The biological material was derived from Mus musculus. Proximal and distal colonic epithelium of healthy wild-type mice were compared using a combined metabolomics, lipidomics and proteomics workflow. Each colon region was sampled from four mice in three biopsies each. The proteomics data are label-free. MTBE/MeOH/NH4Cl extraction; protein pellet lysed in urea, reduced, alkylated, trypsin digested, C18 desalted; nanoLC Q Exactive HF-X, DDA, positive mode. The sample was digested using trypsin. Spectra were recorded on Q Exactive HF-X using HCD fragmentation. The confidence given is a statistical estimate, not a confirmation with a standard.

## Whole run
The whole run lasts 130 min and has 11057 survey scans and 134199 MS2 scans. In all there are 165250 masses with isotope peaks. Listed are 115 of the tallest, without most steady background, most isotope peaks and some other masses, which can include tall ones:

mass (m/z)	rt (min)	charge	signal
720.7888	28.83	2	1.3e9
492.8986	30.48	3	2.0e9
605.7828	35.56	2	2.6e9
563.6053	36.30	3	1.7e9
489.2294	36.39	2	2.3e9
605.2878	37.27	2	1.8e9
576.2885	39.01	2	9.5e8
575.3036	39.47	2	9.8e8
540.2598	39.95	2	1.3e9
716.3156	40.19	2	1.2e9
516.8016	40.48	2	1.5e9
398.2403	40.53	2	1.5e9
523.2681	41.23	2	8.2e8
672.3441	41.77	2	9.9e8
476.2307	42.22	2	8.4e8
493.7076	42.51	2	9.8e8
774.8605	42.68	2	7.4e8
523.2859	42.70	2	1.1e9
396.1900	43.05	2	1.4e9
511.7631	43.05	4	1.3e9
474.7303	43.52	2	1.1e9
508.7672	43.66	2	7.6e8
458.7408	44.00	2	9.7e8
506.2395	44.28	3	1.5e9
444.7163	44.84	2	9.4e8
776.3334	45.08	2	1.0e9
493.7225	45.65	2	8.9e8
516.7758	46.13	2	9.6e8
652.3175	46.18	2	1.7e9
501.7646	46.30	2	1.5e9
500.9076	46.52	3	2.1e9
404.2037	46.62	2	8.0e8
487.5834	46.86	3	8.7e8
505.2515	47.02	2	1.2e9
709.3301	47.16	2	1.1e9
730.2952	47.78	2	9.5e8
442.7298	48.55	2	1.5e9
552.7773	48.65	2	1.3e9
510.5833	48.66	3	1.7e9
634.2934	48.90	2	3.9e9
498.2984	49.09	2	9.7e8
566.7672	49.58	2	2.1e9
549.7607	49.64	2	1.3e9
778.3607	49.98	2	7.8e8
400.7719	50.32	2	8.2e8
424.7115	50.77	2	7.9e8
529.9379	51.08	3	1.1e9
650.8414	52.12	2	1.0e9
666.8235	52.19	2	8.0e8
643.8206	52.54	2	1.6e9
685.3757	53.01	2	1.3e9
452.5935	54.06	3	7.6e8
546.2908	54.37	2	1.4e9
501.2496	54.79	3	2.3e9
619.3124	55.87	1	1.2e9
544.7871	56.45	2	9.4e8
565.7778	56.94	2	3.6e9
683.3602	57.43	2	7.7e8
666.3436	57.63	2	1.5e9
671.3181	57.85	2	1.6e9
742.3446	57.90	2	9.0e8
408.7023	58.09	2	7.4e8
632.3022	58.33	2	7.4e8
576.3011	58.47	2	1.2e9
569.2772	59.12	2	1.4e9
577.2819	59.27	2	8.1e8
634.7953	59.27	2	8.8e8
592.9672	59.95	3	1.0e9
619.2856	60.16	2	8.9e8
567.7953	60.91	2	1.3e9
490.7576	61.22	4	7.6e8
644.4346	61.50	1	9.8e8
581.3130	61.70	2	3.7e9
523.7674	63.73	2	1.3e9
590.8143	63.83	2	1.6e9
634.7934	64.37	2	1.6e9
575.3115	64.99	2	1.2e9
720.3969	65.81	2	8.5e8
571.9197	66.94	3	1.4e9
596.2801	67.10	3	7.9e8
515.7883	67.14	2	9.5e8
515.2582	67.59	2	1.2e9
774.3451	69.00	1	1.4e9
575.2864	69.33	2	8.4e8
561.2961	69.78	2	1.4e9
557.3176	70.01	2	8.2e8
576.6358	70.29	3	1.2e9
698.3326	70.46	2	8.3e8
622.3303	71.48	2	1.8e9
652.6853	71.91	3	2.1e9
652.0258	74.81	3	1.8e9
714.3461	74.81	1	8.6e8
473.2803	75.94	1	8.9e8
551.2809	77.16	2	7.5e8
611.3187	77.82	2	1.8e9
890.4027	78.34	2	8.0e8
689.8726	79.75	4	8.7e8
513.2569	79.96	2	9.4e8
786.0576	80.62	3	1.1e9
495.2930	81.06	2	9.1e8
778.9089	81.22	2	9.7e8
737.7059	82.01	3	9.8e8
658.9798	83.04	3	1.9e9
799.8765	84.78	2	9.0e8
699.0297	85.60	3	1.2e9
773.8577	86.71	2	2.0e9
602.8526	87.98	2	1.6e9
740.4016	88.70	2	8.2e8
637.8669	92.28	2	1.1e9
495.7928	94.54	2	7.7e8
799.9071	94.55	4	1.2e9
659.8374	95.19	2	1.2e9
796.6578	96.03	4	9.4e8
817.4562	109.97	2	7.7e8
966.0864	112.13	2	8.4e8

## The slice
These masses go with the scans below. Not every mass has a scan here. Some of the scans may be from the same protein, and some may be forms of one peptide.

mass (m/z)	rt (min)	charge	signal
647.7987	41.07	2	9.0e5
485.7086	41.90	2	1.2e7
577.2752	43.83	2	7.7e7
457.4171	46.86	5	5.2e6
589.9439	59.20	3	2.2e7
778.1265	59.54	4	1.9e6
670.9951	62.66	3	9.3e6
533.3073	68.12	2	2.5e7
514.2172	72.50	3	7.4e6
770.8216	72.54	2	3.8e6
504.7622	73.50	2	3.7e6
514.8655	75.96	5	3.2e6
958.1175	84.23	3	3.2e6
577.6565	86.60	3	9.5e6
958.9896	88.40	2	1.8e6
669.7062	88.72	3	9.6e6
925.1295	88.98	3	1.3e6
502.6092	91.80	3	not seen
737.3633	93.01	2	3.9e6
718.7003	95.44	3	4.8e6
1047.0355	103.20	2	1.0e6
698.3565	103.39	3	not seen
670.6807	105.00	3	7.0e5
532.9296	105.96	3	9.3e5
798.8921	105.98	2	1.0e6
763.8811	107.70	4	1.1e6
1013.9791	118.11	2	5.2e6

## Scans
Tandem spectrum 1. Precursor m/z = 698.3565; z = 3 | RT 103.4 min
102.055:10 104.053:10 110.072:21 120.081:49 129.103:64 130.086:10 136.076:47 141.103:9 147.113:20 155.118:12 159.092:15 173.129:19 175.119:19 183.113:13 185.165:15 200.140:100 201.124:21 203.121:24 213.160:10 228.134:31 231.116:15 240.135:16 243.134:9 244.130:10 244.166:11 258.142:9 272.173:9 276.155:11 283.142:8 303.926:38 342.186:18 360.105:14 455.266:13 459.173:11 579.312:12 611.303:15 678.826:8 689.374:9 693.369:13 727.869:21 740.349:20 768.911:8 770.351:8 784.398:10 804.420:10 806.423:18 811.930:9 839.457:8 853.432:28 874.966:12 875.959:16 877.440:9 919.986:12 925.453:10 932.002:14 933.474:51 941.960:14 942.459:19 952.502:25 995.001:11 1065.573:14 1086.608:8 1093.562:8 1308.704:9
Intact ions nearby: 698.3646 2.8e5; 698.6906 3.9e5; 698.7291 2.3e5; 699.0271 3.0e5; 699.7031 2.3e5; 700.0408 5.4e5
Suggested sequence: NLDEDVVDKIVLETSFEK
Confidence in the match: highly likely, 90%
From: Sulfotransferase 1C2 (Sult1c2, Q9D939)
Peaks accounted for: 102.06 = imm(E) | 120.08 = imm(F) | 129.10 = y1-H2O | 130.09 = y1-NH3 | 147.11 = y1 | 200.14 = a2 | 228.13 = b2 | 258.14 = y2-H2O | 276.16 = y2 | 360.11 = internal DED | 459.17 = internal DEDV | 611.30 = y5 | 740.35 = y6 | 853.43 = y7 | 875.96 = y15²⁺ | 933.47 = y16²⁺ | 952.50 = y8 | 1308.70 = y11

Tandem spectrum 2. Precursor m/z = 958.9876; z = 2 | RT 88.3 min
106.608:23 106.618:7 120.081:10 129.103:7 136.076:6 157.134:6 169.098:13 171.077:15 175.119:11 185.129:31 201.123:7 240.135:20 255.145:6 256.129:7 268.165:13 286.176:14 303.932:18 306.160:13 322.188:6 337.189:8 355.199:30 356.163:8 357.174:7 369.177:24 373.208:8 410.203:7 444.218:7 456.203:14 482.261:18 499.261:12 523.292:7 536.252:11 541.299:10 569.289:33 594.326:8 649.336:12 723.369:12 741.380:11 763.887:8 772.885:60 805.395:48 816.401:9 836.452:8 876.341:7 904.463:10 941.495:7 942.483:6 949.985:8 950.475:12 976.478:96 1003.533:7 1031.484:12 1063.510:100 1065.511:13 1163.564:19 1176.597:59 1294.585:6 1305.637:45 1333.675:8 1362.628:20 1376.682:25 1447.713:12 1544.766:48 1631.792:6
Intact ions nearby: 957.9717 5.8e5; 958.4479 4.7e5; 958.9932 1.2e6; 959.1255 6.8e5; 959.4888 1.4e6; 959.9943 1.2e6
Suggested sequence: IATSPAAELSPTELTEMR
Confidence in the match: almost certain, 99%
From: Large ribosomal subunit protein mL39 (Mrpl39, Q9JKF7)
Peaks accounted for: 157.13 = a2 | 169.10 = internal PA | 175.12 = y1 | 185.13 = b2 | 201.12 = internal LS | 240.14 = internal PAA | 256.13 = internal SPA | 268.17 = b3-H2O | 286.18 = b3 | 306.16 = y2 | 355.20 = b4-H2O | 357.17 = internal ATSP | 369.18 = internal PAAE | 373.21 = b4 | 482.26 = internal PAAEL | 523.29 = b6-H2O | 536.25 = y4 | 541.30 = b6 | 594.33 = b7-H2O | 649.34 = y5 | 723.37 = b8-H2O | 741.38 = b8 | 763.89 = y14-H2O²⁺ | 772.89 = y14²⁺ | 816.40 = y15²⁺ | 836.45 = b9-H2O | 941.50 = b10 | 949.99 = p-H2O²⁺ | 950.48 = p-NH3²⁺ | 976.48 = y8 | 1063.51 = y9 | 1176.60 = y10 | 1305.64 = y11 | 1376.68 = y12 | 1447.71 = y13 | 1544.77 = y14 | 1631.79 = y15

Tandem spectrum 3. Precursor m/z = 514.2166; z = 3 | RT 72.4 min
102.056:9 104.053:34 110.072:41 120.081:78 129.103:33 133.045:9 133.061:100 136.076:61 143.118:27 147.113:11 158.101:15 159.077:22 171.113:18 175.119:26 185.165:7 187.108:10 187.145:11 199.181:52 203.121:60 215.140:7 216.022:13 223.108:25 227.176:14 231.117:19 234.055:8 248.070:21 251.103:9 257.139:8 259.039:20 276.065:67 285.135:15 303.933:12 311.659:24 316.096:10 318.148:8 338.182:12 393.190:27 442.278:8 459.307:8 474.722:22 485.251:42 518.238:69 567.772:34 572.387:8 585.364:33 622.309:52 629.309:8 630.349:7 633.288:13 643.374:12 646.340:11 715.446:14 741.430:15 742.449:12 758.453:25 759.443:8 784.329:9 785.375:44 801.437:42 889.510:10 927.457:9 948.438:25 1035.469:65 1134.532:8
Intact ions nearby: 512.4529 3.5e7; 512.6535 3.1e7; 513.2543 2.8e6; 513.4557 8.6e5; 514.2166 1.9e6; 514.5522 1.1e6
Suggested sequence: DC(cam)MVSYYHFYR
Confidence in the match: almost certain, 99%
From: Sulfotransferase 1C2 (Sult1c2, Q9D939)
Peaks accounted for: 104.05 = imm(M) | 110.07 = imm(H) | 120.08 = imm(F) | 133.05 = imm(C(cam)) | 136.08 = imm(Y) | 175.12 = y1 | 187.11 = internal VS | 203.12 = internal MV-CO | 223.11 = internal SY-CO | 231.12 = internal MV | 248.07 = a2 | 251.10 = internal SY | 257.14 = internal HF-CO | 276.07 = b2 | 285.14 = internal HF | 311.66 = y4²⁺ | 318.15 = internal MVS | 338.18 = y2 | 393.19 = y5²⁺ | 474.72 = y6²⁺ | 485.25 = y3 | 518.24 = y7²⁺ | 567.77 = y8²⁺ | 622.31 = y4 | 633.29 = y9²⁺ | 785.38 = y5 | 948.44 = y6 | 1035.47 = y7 | 1134.53 = y8

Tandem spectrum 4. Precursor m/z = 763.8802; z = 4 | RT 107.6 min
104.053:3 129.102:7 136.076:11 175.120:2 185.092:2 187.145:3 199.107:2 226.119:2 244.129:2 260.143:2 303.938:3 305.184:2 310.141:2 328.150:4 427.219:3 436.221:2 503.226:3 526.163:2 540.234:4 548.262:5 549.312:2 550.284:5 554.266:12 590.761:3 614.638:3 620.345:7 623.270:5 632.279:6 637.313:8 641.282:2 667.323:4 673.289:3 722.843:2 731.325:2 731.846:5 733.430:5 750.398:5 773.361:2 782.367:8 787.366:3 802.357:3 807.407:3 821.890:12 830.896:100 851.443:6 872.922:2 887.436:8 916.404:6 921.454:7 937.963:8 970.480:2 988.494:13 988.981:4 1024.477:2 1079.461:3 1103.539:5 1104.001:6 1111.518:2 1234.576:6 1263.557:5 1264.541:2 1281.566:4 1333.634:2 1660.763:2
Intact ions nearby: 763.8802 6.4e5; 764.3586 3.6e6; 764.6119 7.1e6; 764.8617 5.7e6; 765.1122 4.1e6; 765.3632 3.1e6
Suggested sequence: GSVLPNSDKKADC(cam)TITMADSDLLALMTGK
Confidence in the match: highly likely, 90%
From: Sterol carrier protein 2 (Scp2, P32020)
Peaks accounted for: 104.05 = imm(M) | 129.10 = y1-H2O | 226.12 = b3-H2O | 244.13 = b3 | 305.18 = y3 | 436.22 = y4 | 549.31 = y5 | 620.35 = y6 | 733.43 = y7 | 1104.00 = b21²⁺ | 1234.58 = y23-NH3²⁺
Another precursor seems to contribute: MKENPMANYTTIPTEVMDHTISPFMR/4 at m/z 764.36, with 175.12 = y1 | 260.14 = b2 | 503.23 = b4 | 550.28 = y4 | 637.31 = y5 | 731.33 = b6 | 750.40 = y6 | 802.36 = b7 | 851.44 = y7 | 916.40 = b8 | 1079.46 = b9 | 1103.54 = y9 | 1281.57 = b11 | 1333.63 = y11

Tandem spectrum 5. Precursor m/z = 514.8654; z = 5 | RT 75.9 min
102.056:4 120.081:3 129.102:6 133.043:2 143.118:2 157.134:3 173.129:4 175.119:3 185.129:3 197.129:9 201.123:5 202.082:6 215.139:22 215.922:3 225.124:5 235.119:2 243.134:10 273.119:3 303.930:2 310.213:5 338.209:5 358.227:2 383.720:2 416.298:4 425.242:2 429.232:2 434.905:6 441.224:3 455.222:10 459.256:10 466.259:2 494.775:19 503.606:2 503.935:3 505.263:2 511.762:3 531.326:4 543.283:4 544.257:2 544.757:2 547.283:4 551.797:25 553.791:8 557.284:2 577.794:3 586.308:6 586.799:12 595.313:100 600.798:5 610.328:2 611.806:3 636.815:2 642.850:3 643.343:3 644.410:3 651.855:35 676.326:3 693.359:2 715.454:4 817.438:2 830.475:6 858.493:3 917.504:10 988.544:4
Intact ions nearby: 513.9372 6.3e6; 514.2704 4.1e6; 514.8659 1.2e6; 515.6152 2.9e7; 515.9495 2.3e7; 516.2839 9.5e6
Suggested sequence: HRLVNEC(cam)LAEELPHIHAFEQK
Confidence in the match: highly likely, 90%
From: BolA-like protein 2 (Bola2, Q8BGS2)
Peaks accounted for: 102.06 = imm(E) | 120.08 = imm(F) | 129.10 = y1-H2O | 133.04 = imm(C(cam)) | 455.22 = b7²⁺ | 505.26 = y8²⁺ | 511.76 = b8²⁺ | 547.28 = b9²⁺ | 553.79 = y9²⁺ | 610.33 = y10²⁺ | 611.81 = b10²⁺ | 676.33 = b11²⁺

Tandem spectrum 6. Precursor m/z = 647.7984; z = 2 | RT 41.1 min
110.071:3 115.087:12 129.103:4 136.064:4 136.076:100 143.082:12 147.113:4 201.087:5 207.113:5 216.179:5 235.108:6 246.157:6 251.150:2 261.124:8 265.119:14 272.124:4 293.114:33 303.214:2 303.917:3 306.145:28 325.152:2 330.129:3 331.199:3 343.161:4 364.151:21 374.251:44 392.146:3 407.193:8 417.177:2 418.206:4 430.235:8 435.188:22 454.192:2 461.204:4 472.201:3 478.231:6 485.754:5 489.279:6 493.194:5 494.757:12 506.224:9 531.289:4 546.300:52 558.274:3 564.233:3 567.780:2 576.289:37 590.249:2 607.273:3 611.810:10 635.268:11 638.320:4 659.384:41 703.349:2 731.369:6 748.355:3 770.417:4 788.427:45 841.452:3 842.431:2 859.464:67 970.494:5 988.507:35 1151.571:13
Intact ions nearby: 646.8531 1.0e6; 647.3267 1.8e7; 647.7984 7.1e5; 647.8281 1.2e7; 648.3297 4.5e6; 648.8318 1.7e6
Suggested sequence: unknown

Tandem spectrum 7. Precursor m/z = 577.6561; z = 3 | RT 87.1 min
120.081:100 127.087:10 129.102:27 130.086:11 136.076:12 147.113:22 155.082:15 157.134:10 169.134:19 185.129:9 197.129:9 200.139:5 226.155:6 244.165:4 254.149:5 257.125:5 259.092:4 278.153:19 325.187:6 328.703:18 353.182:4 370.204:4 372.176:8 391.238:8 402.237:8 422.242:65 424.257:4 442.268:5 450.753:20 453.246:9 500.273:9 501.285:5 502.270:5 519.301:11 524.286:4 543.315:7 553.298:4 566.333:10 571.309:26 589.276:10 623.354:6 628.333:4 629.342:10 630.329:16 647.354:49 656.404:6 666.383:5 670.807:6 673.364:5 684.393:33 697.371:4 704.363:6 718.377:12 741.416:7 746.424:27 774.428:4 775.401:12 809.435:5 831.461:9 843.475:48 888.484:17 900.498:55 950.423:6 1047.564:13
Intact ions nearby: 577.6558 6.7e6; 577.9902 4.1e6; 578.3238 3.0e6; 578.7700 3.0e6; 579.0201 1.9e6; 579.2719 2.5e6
Suggested sequence: IAKEEIFGPVQQIMK
Confidence in the match: almost certain, 99%
From: Aldehyde dehydrogenase 1A1 (Aldh1a1, P24549) (or a close relative)
Peaks accounted for: 120.08 = imm(F) | 127.09 = internal GP-CO | 129.10 = y1-H2O | 130.09 = y1-NH3 | 147.11 = y1 | 155.08 = internal GP | 157.13 = a2 | 169.13 = internal PV-CO | 185.13 = b2 | 197.13 = internal PV | 200.14 = internal AK | 254.15 = internal GPV | 257.13 = internal QQ | 259.09 = internal EE | 278.15 = y2 | 325.19 = internal PVQ | 372.18 = internal EEI | 391.24 = y3 | 422.24 = y7²⁺ | 424.26 = b4-H2O | 442.27 = b4 | 450.75 = y8²⁺ | 453.25 = internal PVQQ | 500.27 = internal KEEI | 501.29 = y4-H2O | 502.27 = y4-NH3 | 519.30 = y4 | 524.29 = y9²⁺ | 543.32 = a5 | 553.30 = b5-H2O | 566.33 = internal PVQQI | 571.31 = b5 | 630.33 = y5-NH3 | 647.35 = y5 | 666.38 = b6-H2O | 684.39 = b6 | 697.37 = internal PVQQIM | 746.42 = y6 | 809.44 = y14²⁺ | 831.46 = b7 | 843.48 = y7 | 888.48 = b8 | 900.50 = y8 | 1047.56 = y9

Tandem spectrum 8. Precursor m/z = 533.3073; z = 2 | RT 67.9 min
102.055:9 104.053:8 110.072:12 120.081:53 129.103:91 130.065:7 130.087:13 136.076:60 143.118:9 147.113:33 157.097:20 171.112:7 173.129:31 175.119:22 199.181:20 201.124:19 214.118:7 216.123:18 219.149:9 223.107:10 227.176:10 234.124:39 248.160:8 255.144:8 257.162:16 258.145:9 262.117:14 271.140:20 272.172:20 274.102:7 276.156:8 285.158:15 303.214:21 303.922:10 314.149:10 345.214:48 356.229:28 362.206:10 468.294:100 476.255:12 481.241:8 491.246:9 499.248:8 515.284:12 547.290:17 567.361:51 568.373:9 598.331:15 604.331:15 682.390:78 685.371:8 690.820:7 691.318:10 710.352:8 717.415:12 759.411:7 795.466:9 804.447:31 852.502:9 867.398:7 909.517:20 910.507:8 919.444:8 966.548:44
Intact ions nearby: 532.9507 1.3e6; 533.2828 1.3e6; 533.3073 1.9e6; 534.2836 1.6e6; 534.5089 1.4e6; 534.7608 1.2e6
Suggested sequence: VGGGIDVPVPR
Confidence in the match: almost certain, 99%
From: Far upstream element-binding protein 2 (Khsrp, Q3U0V1)
Peaks accounted for: 129.10 = a2 | 143.12 = internal GI-CO | 157.10 = b2 | 171.11 = internal GI | 175.12 = y1 | 214.12 = b3 | 255.14 = y2-NH3 | 271.14 = b4 | 272.17 = y2 | 285.16 = internal GGGI | 468.29 = y4 | 481.24 = b6-H2O | 499.25 = b6 | 567.36 = y5 | 682.39 = y6 | 795.47 = y7 | 852.50 = y8 | 909.52 = y9
Another precursor seems to contribute: LSIKVEESYAMPTK/3 at m/z 532.62, with 147.11 = y1 | 201.12 = b2 | 248.16 = y2 | 345.21 = y3 | 476.26 = y4 | 547.29 = y5 | 710.35 = y6

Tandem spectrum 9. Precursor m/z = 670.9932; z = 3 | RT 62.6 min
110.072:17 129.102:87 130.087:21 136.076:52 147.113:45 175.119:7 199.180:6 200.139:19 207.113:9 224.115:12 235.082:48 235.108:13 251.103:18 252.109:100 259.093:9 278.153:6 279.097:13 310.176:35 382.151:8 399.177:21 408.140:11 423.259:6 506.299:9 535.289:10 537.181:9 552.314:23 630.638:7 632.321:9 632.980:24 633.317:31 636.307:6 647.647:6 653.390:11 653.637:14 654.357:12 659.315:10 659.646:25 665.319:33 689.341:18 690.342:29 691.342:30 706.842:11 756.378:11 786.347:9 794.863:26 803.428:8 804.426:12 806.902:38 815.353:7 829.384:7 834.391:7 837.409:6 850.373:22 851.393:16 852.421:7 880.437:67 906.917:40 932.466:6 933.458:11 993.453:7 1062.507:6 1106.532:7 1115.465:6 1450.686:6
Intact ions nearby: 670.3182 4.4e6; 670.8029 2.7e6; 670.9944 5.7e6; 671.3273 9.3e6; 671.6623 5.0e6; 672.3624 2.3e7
Suggested sequence: NHFTVAQNERFDEIYK
Confidence in the match: highly likely, 90%
From: Sulfotransferase 1C2 (Sult1c2, Q9D939)
Peaks accounted for: 110.07 = imm(H) | 129.10 = y1-H2O | 130.09 = y1-NH3 | 136.08 = imm(Y) | 147.11 = y1 | 224.12 = a2 | 235.08 = b2-NH3 | 252.11 = b2 | 310.18 = y2 | 382.15 = b3-NH3 | 399.18 = b3 | 423.26 = y3 | 632.98 = y15³⁺ | 633.32 = y15³⁺+i | 665.32 = p-NH3³⁺ | 706.84 = y11²⁺ | 756.38 = y12²⁺ | 786.35 = b13-NH3²⁺ | 794.86 = b13²⁺ | 806.90 = y13²⁺ | 880.44 = y14²⁺
Another precursor seems to contribute: DYEEIGPSIC(cam)R/2 at m/z 669.80, with 175.12 = y1 | 279.10 = b2 | 408.14 = b3 | 537.18 = b4 | 632.32 = y5 | 689.34 = y6

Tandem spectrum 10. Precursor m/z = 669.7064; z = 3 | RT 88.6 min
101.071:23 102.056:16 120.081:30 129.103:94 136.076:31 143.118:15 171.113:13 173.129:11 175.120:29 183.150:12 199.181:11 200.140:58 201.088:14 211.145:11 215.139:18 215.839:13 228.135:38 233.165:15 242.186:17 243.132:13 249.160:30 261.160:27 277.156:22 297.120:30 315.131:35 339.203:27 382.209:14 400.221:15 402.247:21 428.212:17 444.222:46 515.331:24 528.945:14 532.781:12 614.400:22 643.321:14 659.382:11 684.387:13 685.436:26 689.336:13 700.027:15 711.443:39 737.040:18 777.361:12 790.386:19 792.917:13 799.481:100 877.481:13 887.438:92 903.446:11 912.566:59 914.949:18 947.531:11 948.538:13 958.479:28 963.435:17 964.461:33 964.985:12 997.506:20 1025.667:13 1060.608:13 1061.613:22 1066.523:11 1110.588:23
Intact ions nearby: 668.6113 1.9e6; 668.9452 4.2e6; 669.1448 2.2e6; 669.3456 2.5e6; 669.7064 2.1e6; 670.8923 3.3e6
Suggested sequence: LKEVAGIPLQAPTVDNWR
Confidence in the match: highly likely, 90%
From: Sulfotransferase 1C2 (Sult1c2, Q9D939)
Peaks accounted for: 101.07 = imm(Q) | 102.06 = imm(E) | 175.12 = y1 | 242.19 = b2 | 444.22 = y7²⁺ | 689.34 = y5 | 711.44 = b7 | 790.39 = y6 | 887.44 = y7 | 958.48 = y8

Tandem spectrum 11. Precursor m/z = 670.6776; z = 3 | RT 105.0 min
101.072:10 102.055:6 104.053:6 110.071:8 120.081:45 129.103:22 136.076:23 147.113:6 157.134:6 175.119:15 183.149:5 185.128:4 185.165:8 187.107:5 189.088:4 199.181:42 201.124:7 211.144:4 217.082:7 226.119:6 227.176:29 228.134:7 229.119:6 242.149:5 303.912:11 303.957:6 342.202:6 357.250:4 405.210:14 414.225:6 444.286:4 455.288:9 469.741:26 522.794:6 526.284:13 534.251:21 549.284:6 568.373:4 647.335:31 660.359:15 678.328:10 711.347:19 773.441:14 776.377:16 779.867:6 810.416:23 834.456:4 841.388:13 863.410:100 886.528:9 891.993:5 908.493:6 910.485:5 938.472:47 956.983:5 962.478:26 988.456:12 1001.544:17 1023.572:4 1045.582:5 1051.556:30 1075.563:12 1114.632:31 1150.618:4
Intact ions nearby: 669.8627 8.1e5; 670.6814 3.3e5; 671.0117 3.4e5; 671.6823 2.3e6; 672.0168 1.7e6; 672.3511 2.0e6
Suggested sequence: DKYQILFLFYEDMKR picked at isotope +1
Confidence in the match: highly likely, 90%
From: Sulfotransferase 1C2 (Sult1c2, Q9D939)
Peaks accounted for: 101.07 = imm(Q) | 102.06 = imm(E) | 104.05 = imm(M) | 120.08 = imm(F) | 136.08 = imm(Y) | 175.12 = y1 | 226.12 = b2-H2O | 549.28 = y4 | 678.33 = y5 | 779.87 = b12-NH3²⁺ | 841.39 = y6 | 908.49 = b7 | 988.46 = y7 | 1150.62 = b9-H2O

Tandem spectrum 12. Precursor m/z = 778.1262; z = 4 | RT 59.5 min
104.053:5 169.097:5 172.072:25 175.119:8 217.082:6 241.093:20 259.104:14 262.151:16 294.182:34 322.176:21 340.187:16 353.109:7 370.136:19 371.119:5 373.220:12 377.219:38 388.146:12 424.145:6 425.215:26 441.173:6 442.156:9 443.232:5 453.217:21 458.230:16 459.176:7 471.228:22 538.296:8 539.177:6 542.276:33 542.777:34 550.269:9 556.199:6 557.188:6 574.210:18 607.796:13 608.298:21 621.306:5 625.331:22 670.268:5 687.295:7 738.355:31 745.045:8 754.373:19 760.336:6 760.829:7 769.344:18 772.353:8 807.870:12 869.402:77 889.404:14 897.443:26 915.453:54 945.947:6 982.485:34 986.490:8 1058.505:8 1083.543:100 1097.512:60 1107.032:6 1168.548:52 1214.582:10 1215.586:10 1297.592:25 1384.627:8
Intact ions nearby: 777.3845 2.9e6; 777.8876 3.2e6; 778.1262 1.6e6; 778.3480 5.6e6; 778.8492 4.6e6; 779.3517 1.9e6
Suggested sequence: IRGPEESQPPQLYAAEDDETPAARDPTR
Confidence in the match: highly likely, 90%
From: Exosome complex component MTR3 (Exosc6, Q8BTW3)
Peaks accounted for: 175.12 = y1 | 373.22 = y3 | 738.36 = y20³⁺ | 772.35 = y14²⁺ | 807.87 = y15²⁺ | 889.40 = y16²⁺ | 897.44 = b8 | 945.95 = y17²⁺ | 1058.51 = y19²⁺ | 1107.03 = y20²⁺ | 1214.58 = y22²⁺
Another precursor seems to contribute: NGSEADIDESLYSR/2 at m/z 778.35, with 172.07 = b2 | 259.10 = b3 | 262.15 = y2 | 388.15 = b4 | 425.22 = y3 | 538.30 = y4 | 574.21 = b6 | 625.33 = y5 | 687.30 = b7 | 754.37 = y6 | 869.40 = y7 | 982.49 = y8 | 1097.51 = y9 | 1168.55 = y10 | 1297.59 = y11 | 1384.63 = y12

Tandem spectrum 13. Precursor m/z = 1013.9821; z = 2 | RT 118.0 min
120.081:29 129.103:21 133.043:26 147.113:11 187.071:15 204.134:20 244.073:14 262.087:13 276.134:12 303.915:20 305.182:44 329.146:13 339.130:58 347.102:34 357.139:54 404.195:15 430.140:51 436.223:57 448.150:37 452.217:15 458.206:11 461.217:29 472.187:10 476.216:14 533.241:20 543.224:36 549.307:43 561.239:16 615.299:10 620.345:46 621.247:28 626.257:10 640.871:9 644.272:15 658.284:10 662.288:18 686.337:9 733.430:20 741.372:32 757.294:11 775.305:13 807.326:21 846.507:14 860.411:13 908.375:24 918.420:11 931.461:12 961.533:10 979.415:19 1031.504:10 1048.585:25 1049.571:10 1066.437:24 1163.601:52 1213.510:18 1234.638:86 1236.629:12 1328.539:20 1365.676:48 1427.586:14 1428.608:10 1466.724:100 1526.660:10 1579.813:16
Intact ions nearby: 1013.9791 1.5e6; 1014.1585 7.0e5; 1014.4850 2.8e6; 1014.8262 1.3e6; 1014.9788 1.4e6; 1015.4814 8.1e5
Compared with scan 4, this peptide measures about 1025.54 Da lighter. The peaks in common include scan 4's y3, y4, y5, y6 and y7.
Suggested sequence: ADC(cam)TITMADSDLLALMTGK
Confidence in the match: almost certain, 99%
From: Sterol carrier protein 2 (Scp2, P32020)
Peaks accounted for: 129.10 = y1-H2O | 133.04 = imm(C(cam)) | 147.11 = y1 | 187.07 = b2 | 204.13 = y2 | 244.07 = internal C(cam)T-H2O | 262.09 = internal C(cam)T | 305.18 = y3 | 347.10 = b3 | 430.14 = b4-H2O | 436.22 = y4 | 448.15 = b4 | 476.22 = internal C(cam)TIT | 533.24 = a5 | 543.22 = b5-H2O | 549.31 = y5 | 561.24 = b5 | 620.35 = y6 | 644.27 = b6-H2O | 662.29 = b6 | 733.43 = y7 | 775.31 = b7-H2O | 846.51 = y8 | 961.53 = y9 | 1163.60 = y11 | 1234.64 = y12 | 1365.68 = y13 | 1466.72 = y14 | 1579.81 = y15

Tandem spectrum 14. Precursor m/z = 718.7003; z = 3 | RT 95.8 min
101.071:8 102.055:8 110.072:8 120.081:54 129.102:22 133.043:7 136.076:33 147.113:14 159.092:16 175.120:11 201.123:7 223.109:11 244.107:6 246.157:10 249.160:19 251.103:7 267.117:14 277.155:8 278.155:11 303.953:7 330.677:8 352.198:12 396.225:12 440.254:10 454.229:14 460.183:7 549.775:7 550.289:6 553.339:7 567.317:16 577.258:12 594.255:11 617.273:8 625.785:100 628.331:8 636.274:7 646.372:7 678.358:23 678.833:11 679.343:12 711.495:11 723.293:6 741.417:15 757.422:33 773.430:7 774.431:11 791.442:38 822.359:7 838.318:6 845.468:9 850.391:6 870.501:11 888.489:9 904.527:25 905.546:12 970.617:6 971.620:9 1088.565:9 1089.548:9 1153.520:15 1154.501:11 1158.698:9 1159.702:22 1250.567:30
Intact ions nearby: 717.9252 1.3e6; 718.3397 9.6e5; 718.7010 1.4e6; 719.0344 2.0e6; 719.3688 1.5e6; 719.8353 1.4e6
Suggested sequence: THLPTQLLPPSFWTNNC(cam)K
Confidence in the match: almost certain, 99%
From: Sulfotransferase 1C2 (Sult1c2, Q9D939)
Peaks accounted for: 101.07 = imm(Q) | 110.07 = imm(H) | 120.08 = imm(F) | 129.10 = y1-H2O | 133.04 = imm(C(cam)) | 147.11 = y1 | 159.09 = imm(W) | 330.68 = b6-H2O²⁺ | 352.20 = b3 | 396.23 = b7²⁺ | 440.25 = internal LPTQ | 553.34 = internal PTQLL | 577.26 = y9²⁺ | 617.27 = y10-NH3²⁺ | 625.79 = y10²⁺ | 636.27 = y5 | 678.36 = b6 | 773.43 = b7-H2O | 791.44 = b7 | 822.36 = y6 | 904.53 = b8 | 1153.52 = y9 | 1250.57 = y10

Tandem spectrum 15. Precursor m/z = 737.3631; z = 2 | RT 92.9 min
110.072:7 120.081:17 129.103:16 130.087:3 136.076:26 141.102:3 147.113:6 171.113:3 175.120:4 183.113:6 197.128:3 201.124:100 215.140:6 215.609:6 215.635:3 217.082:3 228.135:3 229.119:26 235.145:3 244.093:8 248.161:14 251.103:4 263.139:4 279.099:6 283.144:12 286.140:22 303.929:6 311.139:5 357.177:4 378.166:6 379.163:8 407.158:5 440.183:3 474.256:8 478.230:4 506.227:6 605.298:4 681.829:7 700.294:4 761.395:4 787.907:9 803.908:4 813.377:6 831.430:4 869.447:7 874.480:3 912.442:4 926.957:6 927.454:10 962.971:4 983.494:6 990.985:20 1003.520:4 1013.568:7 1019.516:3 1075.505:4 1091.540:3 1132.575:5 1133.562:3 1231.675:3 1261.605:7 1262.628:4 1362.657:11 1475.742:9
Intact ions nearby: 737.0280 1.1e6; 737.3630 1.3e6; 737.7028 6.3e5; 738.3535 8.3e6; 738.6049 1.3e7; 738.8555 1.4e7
Suggested sequence: LSPTYVLYMAC(cam)R
Confidence in the match: almost certain, 99%
From: Afadin (Afdn, Q9QZQ1)
Peaks accounted for: 136.08 = imm(Y) | 175.12 = y1 | 183.11 = b2-H2O | 201.12 = b2 | 700.29 = y5 | 813.38 = y6 | 912.44 = y7 | 1075.51 = y8
Another precursor seems to contribute: DLGADYVLTEEELRMPETK/3 at m/z 737.03, with 147.11 = y1 | 229.12 = b2 | 248.16 = y2 | 286.14 = b3 | 357.18 = b4 | 474.26 = y4 | 605.30 = y5 | 761.40 = y6 | 874.48 = y7 | 1003.52 = y8 | 1132.58 = y9 | 1261.61 = y10 | 1362.66 = y11 | 1475.74 = y12

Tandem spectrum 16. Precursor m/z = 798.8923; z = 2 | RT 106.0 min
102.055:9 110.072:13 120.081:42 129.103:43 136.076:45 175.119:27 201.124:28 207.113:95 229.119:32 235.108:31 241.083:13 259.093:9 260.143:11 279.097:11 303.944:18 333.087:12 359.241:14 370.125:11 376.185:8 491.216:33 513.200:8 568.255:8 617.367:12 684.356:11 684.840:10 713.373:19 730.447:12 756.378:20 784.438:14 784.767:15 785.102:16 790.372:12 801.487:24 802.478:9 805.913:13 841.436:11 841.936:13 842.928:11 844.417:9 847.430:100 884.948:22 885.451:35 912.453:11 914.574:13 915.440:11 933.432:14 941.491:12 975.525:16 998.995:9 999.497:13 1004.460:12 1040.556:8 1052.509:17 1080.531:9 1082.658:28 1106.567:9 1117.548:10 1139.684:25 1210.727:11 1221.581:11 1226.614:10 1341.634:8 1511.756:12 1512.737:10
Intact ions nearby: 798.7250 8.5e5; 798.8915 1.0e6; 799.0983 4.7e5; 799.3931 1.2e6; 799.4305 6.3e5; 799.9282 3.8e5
Suggested sequence: DLFDMKPFEDALR
Confidence in the match: almost certain, 99%
From: SHC-transforming protein 1 (Shc1, P98083) (or a close relative)
Peaks accounted for: 102.06 = imm(E) | 120.08 = imm(F) | 175.12 = y1 | 201.12 = a2 | 229.12 = b2 | 359.24 = y3 | 376.19 = b3 | 491.22 = b4 | 684.84 = y11²⁺ | 790.37 = p-NH3²⁺ | 847.43 = y7 | 975.53 = y8 | 1106.57 = y9 | 1221.58 = y10
Another precursor seems to contribute: SFYDLSAVGLDGEKIDFNTFR/3 at m/z 798.73, with 235.11 = b2 | 513.20 = b4 | 912.45 = y7 | 1040.56 = y8 | 1226.61 = y10 | 1511.76 = y13

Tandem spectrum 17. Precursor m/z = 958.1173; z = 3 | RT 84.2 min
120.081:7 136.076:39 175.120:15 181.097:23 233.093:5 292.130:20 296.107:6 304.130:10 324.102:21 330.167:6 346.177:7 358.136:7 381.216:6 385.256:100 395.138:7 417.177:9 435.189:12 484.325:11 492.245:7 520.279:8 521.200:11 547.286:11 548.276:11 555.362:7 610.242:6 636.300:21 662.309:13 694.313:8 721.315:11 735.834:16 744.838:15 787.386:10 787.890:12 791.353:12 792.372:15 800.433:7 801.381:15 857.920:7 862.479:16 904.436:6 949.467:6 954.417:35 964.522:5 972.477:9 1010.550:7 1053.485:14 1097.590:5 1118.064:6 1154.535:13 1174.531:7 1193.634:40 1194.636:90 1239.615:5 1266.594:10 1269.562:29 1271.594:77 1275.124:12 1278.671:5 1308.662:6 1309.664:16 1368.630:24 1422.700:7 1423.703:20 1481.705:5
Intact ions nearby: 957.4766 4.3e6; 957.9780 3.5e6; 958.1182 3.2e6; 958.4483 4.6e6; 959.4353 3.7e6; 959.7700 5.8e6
Suggested sequence: YC(cam)AGWADKIHGQTIPSDGDIFTYTR
Confidence in the match: highly likely, 90%
From: Aldehyde dehydrogenase 1A1 (Aldh1a1, P24549)
Peaks accounted for: 120.08 = imm(F) | 136.08 = imm(Y) | 175.12 = y1 | 296.11 = a2 | 324.10 = b2 | 395.14 = b3 | 636.30 = y11²⁺ | 694.31 = b12²⁺ | 735.83 = b13-H2O²⁺ | 744.84 = b13²⁺ | 792.37 = b14-H2O²⁺ | 800.43 = y6 | 801.38 = b14²⁺ | 904.44 = y16²⁺ | 972.48 = y8 | 1118.06 = y20²⁺ | 1174.53 = y10 | 1239.62 = y22²⁺ | 1271.59 = y11 | 1275.12 = y23²⁺

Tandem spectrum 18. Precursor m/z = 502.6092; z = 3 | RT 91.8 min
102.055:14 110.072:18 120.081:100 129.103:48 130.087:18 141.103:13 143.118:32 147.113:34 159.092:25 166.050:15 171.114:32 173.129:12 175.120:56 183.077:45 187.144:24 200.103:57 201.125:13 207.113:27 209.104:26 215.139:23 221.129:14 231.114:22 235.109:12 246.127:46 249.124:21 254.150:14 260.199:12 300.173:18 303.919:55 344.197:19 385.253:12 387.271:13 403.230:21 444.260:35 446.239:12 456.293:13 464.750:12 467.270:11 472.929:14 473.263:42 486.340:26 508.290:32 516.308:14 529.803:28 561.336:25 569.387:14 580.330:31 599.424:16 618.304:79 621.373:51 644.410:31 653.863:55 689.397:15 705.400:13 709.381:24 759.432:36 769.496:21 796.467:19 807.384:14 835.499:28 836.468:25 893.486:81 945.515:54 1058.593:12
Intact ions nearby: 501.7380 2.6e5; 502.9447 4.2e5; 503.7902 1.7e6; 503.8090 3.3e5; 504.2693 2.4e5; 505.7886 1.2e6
Suggested sequence: AQFTIWDKLVER
Confidence in the match: almost certain, 99%
From: Large ribosomal subunit protein mL39 (Mrpl39, Q9JKF7)
Peaks accounted for: 102.06 = imm(E) | 120.08 = imm(F) | 159.09 = imm(W) | 175.12 = y1 | 183.08 = b2-NH3 | 200.10 = b2 | 403.23 = y3 | 464.75 = y7-NH3²⁺ | 473.26 = y7²⁺ | 516.31 = y4 | 529.80 = y8²⁺ | 580.33 = y9²⁺ | 644.41 = y5 | 653.86 = y10²⁺ | 709.38 = y11-NH3²⁺ | 759.43 = y6 | 945.52 = y7 | 1058.59 = y8

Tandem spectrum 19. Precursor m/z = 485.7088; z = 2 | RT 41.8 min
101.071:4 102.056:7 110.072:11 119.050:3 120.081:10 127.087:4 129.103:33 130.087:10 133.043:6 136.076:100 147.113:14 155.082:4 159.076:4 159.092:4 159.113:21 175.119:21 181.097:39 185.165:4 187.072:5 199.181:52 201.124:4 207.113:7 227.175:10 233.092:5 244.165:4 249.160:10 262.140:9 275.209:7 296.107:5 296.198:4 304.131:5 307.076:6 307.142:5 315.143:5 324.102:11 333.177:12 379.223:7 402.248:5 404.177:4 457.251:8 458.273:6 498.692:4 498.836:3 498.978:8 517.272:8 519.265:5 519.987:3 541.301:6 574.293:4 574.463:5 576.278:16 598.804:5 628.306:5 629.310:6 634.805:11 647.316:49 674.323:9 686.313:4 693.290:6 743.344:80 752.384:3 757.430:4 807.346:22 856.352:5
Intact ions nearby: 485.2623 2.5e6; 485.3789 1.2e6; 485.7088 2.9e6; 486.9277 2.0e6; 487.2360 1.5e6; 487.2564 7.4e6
Suggested sequence: YC(cam)AGWADK
Confidence in the match: almost certain, 99%
From: Aldehyde dehydrogenase 1A1 (Aldh1a1, P24549)
Peaks accounted for: 129.10 = y1-H2O | 130.09 = y1-NH3 | 133.04 = imm(C(cam)) | 136.08 = imm(Y) | 147.11 = y1 | 159.09 = imm(W) | 262.14 = y2 | 296.11 = a2 | 315.14 = internal AGW | 324.10 = b2 | 333.18 = y3 | 404.18 = y7²⁺ | 576.28 = y5 | 629.31 = y6-H2O | 647.32 = y6 | 807.35 = y7

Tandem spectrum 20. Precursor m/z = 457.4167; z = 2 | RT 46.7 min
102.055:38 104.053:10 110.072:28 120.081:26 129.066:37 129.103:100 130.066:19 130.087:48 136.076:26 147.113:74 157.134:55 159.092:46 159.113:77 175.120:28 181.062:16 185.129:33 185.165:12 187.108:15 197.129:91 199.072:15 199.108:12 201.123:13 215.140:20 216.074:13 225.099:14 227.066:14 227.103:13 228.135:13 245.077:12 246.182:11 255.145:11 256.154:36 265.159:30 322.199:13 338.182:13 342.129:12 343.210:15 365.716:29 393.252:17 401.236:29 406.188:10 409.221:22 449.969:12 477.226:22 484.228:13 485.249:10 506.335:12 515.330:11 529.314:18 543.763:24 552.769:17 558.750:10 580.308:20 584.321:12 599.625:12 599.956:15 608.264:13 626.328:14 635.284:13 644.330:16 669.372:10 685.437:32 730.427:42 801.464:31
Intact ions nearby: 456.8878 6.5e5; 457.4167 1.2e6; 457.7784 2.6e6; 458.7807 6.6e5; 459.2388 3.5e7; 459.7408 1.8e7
Suggested sequence: no confident match
Part of the spectrum fits: LASHIFVK/2 at m/z 457.78, with 147.11 = y1 | 185.13 = b2 | 246.18 = y2 | 393.25 = y3 | 409.22 = b4 | 506.34 = y4 | 669.37 = b6 | 730.43 = y6 | 801.46 = y7

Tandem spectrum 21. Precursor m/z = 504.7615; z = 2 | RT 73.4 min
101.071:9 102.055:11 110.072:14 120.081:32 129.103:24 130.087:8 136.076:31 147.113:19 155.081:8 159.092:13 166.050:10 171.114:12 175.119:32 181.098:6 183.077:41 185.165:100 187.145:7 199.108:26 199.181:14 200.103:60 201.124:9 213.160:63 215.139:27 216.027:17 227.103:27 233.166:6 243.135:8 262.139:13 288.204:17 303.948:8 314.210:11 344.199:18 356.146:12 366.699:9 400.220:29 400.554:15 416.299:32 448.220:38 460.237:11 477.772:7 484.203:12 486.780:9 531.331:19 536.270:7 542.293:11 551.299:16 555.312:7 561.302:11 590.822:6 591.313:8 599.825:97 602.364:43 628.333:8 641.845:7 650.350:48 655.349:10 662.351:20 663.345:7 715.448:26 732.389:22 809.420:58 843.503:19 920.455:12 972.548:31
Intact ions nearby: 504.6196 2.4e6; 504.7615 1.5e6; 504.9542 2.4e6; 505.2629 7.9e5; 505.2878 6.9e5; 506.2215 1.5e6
Relative to scan 18, this peptide measures about 497.30 Da lighter. Shared peaks include that scan's b2. Shifted by that mass: scan 18's y5 to 147.11 (y1 here), y6 to 262.14 (y2 here).
Suggested sequence: AQFTIWDK
Confidence in the match: almost certain, 99%
From: Large ribosomal subunit protein mL39 (Mrpl39, Q9JKF7)
Peaks accounted for: 101.07 = imm(Q) | 120.08 = imm(F) | 129.10 = y1-H2O | 130.09 = y1-NH3 | 147.11 = y1 | 159.09 = imm(W) | 183.08 = b2-NH3 | 200.10 = b2 | 262.14 = y2 | 448.22 = b4 | 460.24 = y7-H2O²⁺ | 561.30 = b5 | 662.35 = y5 | 809.42 = y6 | 920.46 = y7-NH3

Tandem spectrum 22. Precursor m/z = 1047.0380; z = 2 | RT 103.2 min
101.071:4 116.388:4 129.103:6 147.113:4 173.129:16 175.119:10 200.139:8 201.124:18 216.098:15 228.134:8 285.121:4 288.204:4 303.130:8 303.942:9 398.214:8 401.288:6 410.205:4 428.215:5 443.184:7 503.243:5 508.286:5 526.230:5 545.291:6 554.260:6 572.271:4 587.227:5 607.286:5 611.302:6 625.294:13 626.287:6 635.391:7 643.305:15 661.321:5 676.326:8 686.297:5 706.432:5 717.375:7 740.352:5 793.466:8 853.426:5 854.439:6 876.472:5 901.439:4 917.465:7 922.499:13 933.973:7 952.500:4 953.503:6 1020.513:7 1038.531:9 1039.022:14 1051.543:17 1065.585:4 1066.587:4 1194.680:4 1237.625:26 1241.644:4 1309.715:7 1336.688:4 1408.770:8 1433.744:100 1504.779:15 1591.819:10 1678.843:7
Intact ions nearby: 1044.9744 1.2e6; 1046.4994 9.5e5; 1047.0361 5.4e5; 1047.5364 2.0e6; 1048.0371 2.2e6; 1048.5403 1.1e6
The same neutral mass as scan 1, in a different charge state and at about the same time. Recurring here: that scan's b2, y1, y5, y6, y7 and y8.
Suggested sequence: NLDEDVVDKIVLETSFEK
Confidence in the match: highly likely, 90%
From: Sulfotransferase 1C2 (Sult1c2, Q9D939)
Peaks accounted for: 129.10 = y1-H2O | 147.11 = y1 | 200.14 = a2 | 228.13 = b2 | 587.23 = b5 | 611.30 = y5 | 686.30 = b6 | 740.35 = y6 | 853.43 = y7 | 952.50 = y8 | 1038.53 = p-NH3²⁺ | 1065.59 = y9 | 1066.59 = y9+i | 1336.69 = b12-NH3

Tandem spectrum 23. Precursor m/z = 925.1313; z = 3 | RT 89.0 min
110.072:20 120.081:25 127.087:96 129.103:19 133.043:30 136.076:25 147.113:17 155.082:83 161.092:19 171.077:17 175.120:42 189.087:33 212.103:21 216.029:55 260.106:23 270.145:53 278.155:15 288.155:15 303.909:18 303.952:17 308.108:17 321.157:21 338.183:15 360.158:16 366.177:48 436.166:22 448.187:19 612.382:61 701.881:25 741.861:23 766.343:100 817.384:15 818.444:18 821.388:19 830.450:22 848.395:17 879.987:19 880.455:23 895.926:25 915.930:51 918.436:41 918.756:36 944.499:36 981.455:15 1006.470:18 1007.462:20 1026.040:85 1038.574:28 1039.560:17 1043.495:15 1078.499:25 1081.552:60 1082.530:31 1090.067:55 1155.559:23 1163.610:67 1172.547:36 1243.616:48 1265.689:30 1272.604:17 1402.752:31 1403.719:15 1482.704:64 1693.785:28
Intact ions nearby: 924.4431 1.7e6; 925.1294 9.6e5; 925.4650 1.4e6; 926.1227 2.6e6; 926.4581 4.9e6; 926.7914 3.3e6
Suggested sequence: TSVC(cam)FQYEVSAVHNLNPSQPNLIR
Confidence in the match: almost certain, 99%
From: Large ribosomal subunit protein mL39 (Mrpl39, Q9JKF7)
Peaks accounted for: 110.07 = imm(H) | 120.08 = imm(F) | 133.04 = imm(C(cam)) | 136.08 = imm(Y) | 161.09 = a2 | 171.08 = b2-H2O | 175.12 = y1 | 189.09 = b2 | 212.10 = internal NP | 260.11 = internal VC(cam) | 270.15 = b3-H2O | 288.16 = b3 | 308.11 = internal C(cam)F | 436.17 = internal C(cam)FQ | 448.19 = b4 | 612.38 = y5 | 701.88 = y12²⁺ | 830.45 = y15²⁺ | 879.99 = y16²⁺ | 944.50 = y17²⁺ | 1026.04 = y18²⁺ | 1038.57 = y9 | 1081.55 = y19-NH3²⁺ | 1090.07 = y19²⁺ | 1163.61 = y20²⁺ | 1243.62 = b22²⁺ | 1265.69 = y11 | 1402.75 = y12

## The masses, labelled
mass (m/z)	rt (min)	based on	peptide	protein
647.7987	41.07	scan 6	unassigned	-
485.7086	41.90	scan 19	YC(cam)AGWADK	Aldh1a1
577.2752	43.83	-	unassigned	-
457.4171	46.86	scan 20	unassigned	-
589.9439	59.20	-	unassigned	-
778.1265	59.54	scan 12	IRGPEESQPPQLYAAEDDETPAARDPTR	Exosc6
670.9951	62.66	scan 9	NHFTVAQNERFDEIYK	Sult1c2
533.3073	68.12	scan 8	VGGGIDVPVPR	Khsrp
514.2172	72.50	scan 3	DC(cam)MVSYYHFYR	Sult1c2
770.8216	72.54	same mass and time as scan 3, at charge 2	DC(cam)MVSYYHFYR	Sult1c2
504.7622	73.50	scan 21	AQFTIWDK	Mrpl39
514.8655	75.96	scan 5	HRLVNEC(cam)LAEELPHIHAFEQK	Bola2
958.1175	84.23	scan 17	YC(cam)AGWADKIHGQTIPSDGDIFTYTR	Aldh1a1
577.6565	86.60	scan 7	IAKEEIFGPVQQIMK	Aldh1a1 (or a close relative)
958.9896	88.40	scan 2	IATSPAAELSPTELTEMR	Mrpl39
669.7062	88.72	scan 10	LKEVAGIPLQAPTVDNWR	Sult1c2
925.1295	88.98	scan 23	TSVC(cam)FQYEVSAVHNLNPSQPNLIR	Mrpl39
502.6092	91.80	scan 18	AQFTIWDKLVER	Mrpl39
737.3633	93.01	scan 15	LSPTYVLYMAC(cam)R	Afdn
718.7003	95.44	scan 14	THLPTQLLPPSFWTNNC(cam)K	Sult1c2
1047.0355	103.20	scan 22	NLDEDVVDKIVLETSFEK	Sult1c2
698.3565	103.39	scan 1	NLDEDVVDKIVLETSFEK	Sult1c2
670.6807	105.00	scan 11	DKYQILFLFYEDMKR picked at isotope +1	Sult1c2
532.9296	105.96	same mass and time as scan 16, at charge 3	DLFDMKPFEDALR	Shc1 (or a close relative)
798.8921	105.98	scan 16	DLFDMKPFEDALR	Shc1 (or a close relative)
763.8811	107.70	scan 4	GSVLPNSDKKADC(cam)TITMADSDLLALMTGK	Scp2
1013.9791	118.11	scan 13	ADC(cam)TITMADSDLLALMTGK	Scp2

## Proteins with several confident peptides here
- Scans 1, 3, 9, 10, 11, 14 and 22: 6 peptides of Sulfotransferase 1C2 (Sult1c2, Q9D939). These scans cover residues 13-30, 108-125, 135-145, 185-199, 215-232 and 267-282 of its 296 residues.
- Scans 2, 18, 21 and 23: 4 peptides of Large ribosomal subunit protein mL39 (Mrpl39, Q9JKF7). These scans cover residues 24-41, 269-292 and 305-316 of its 336 residues.
- Scans 4 and 13: 2 peptides of Sterol carrier protein 2 (Scp2, P32020). These scans cover residues 483-511 of its 547 residues.
- Scans 7, 17 and 19: 3 peptides of Aldehyde dehydrogenase 1A1 (Aldh1a1, P24549). These scans cover residues 132-156 and 396-410 of its 501 residues. 1 of the peptides could also come from a close relative.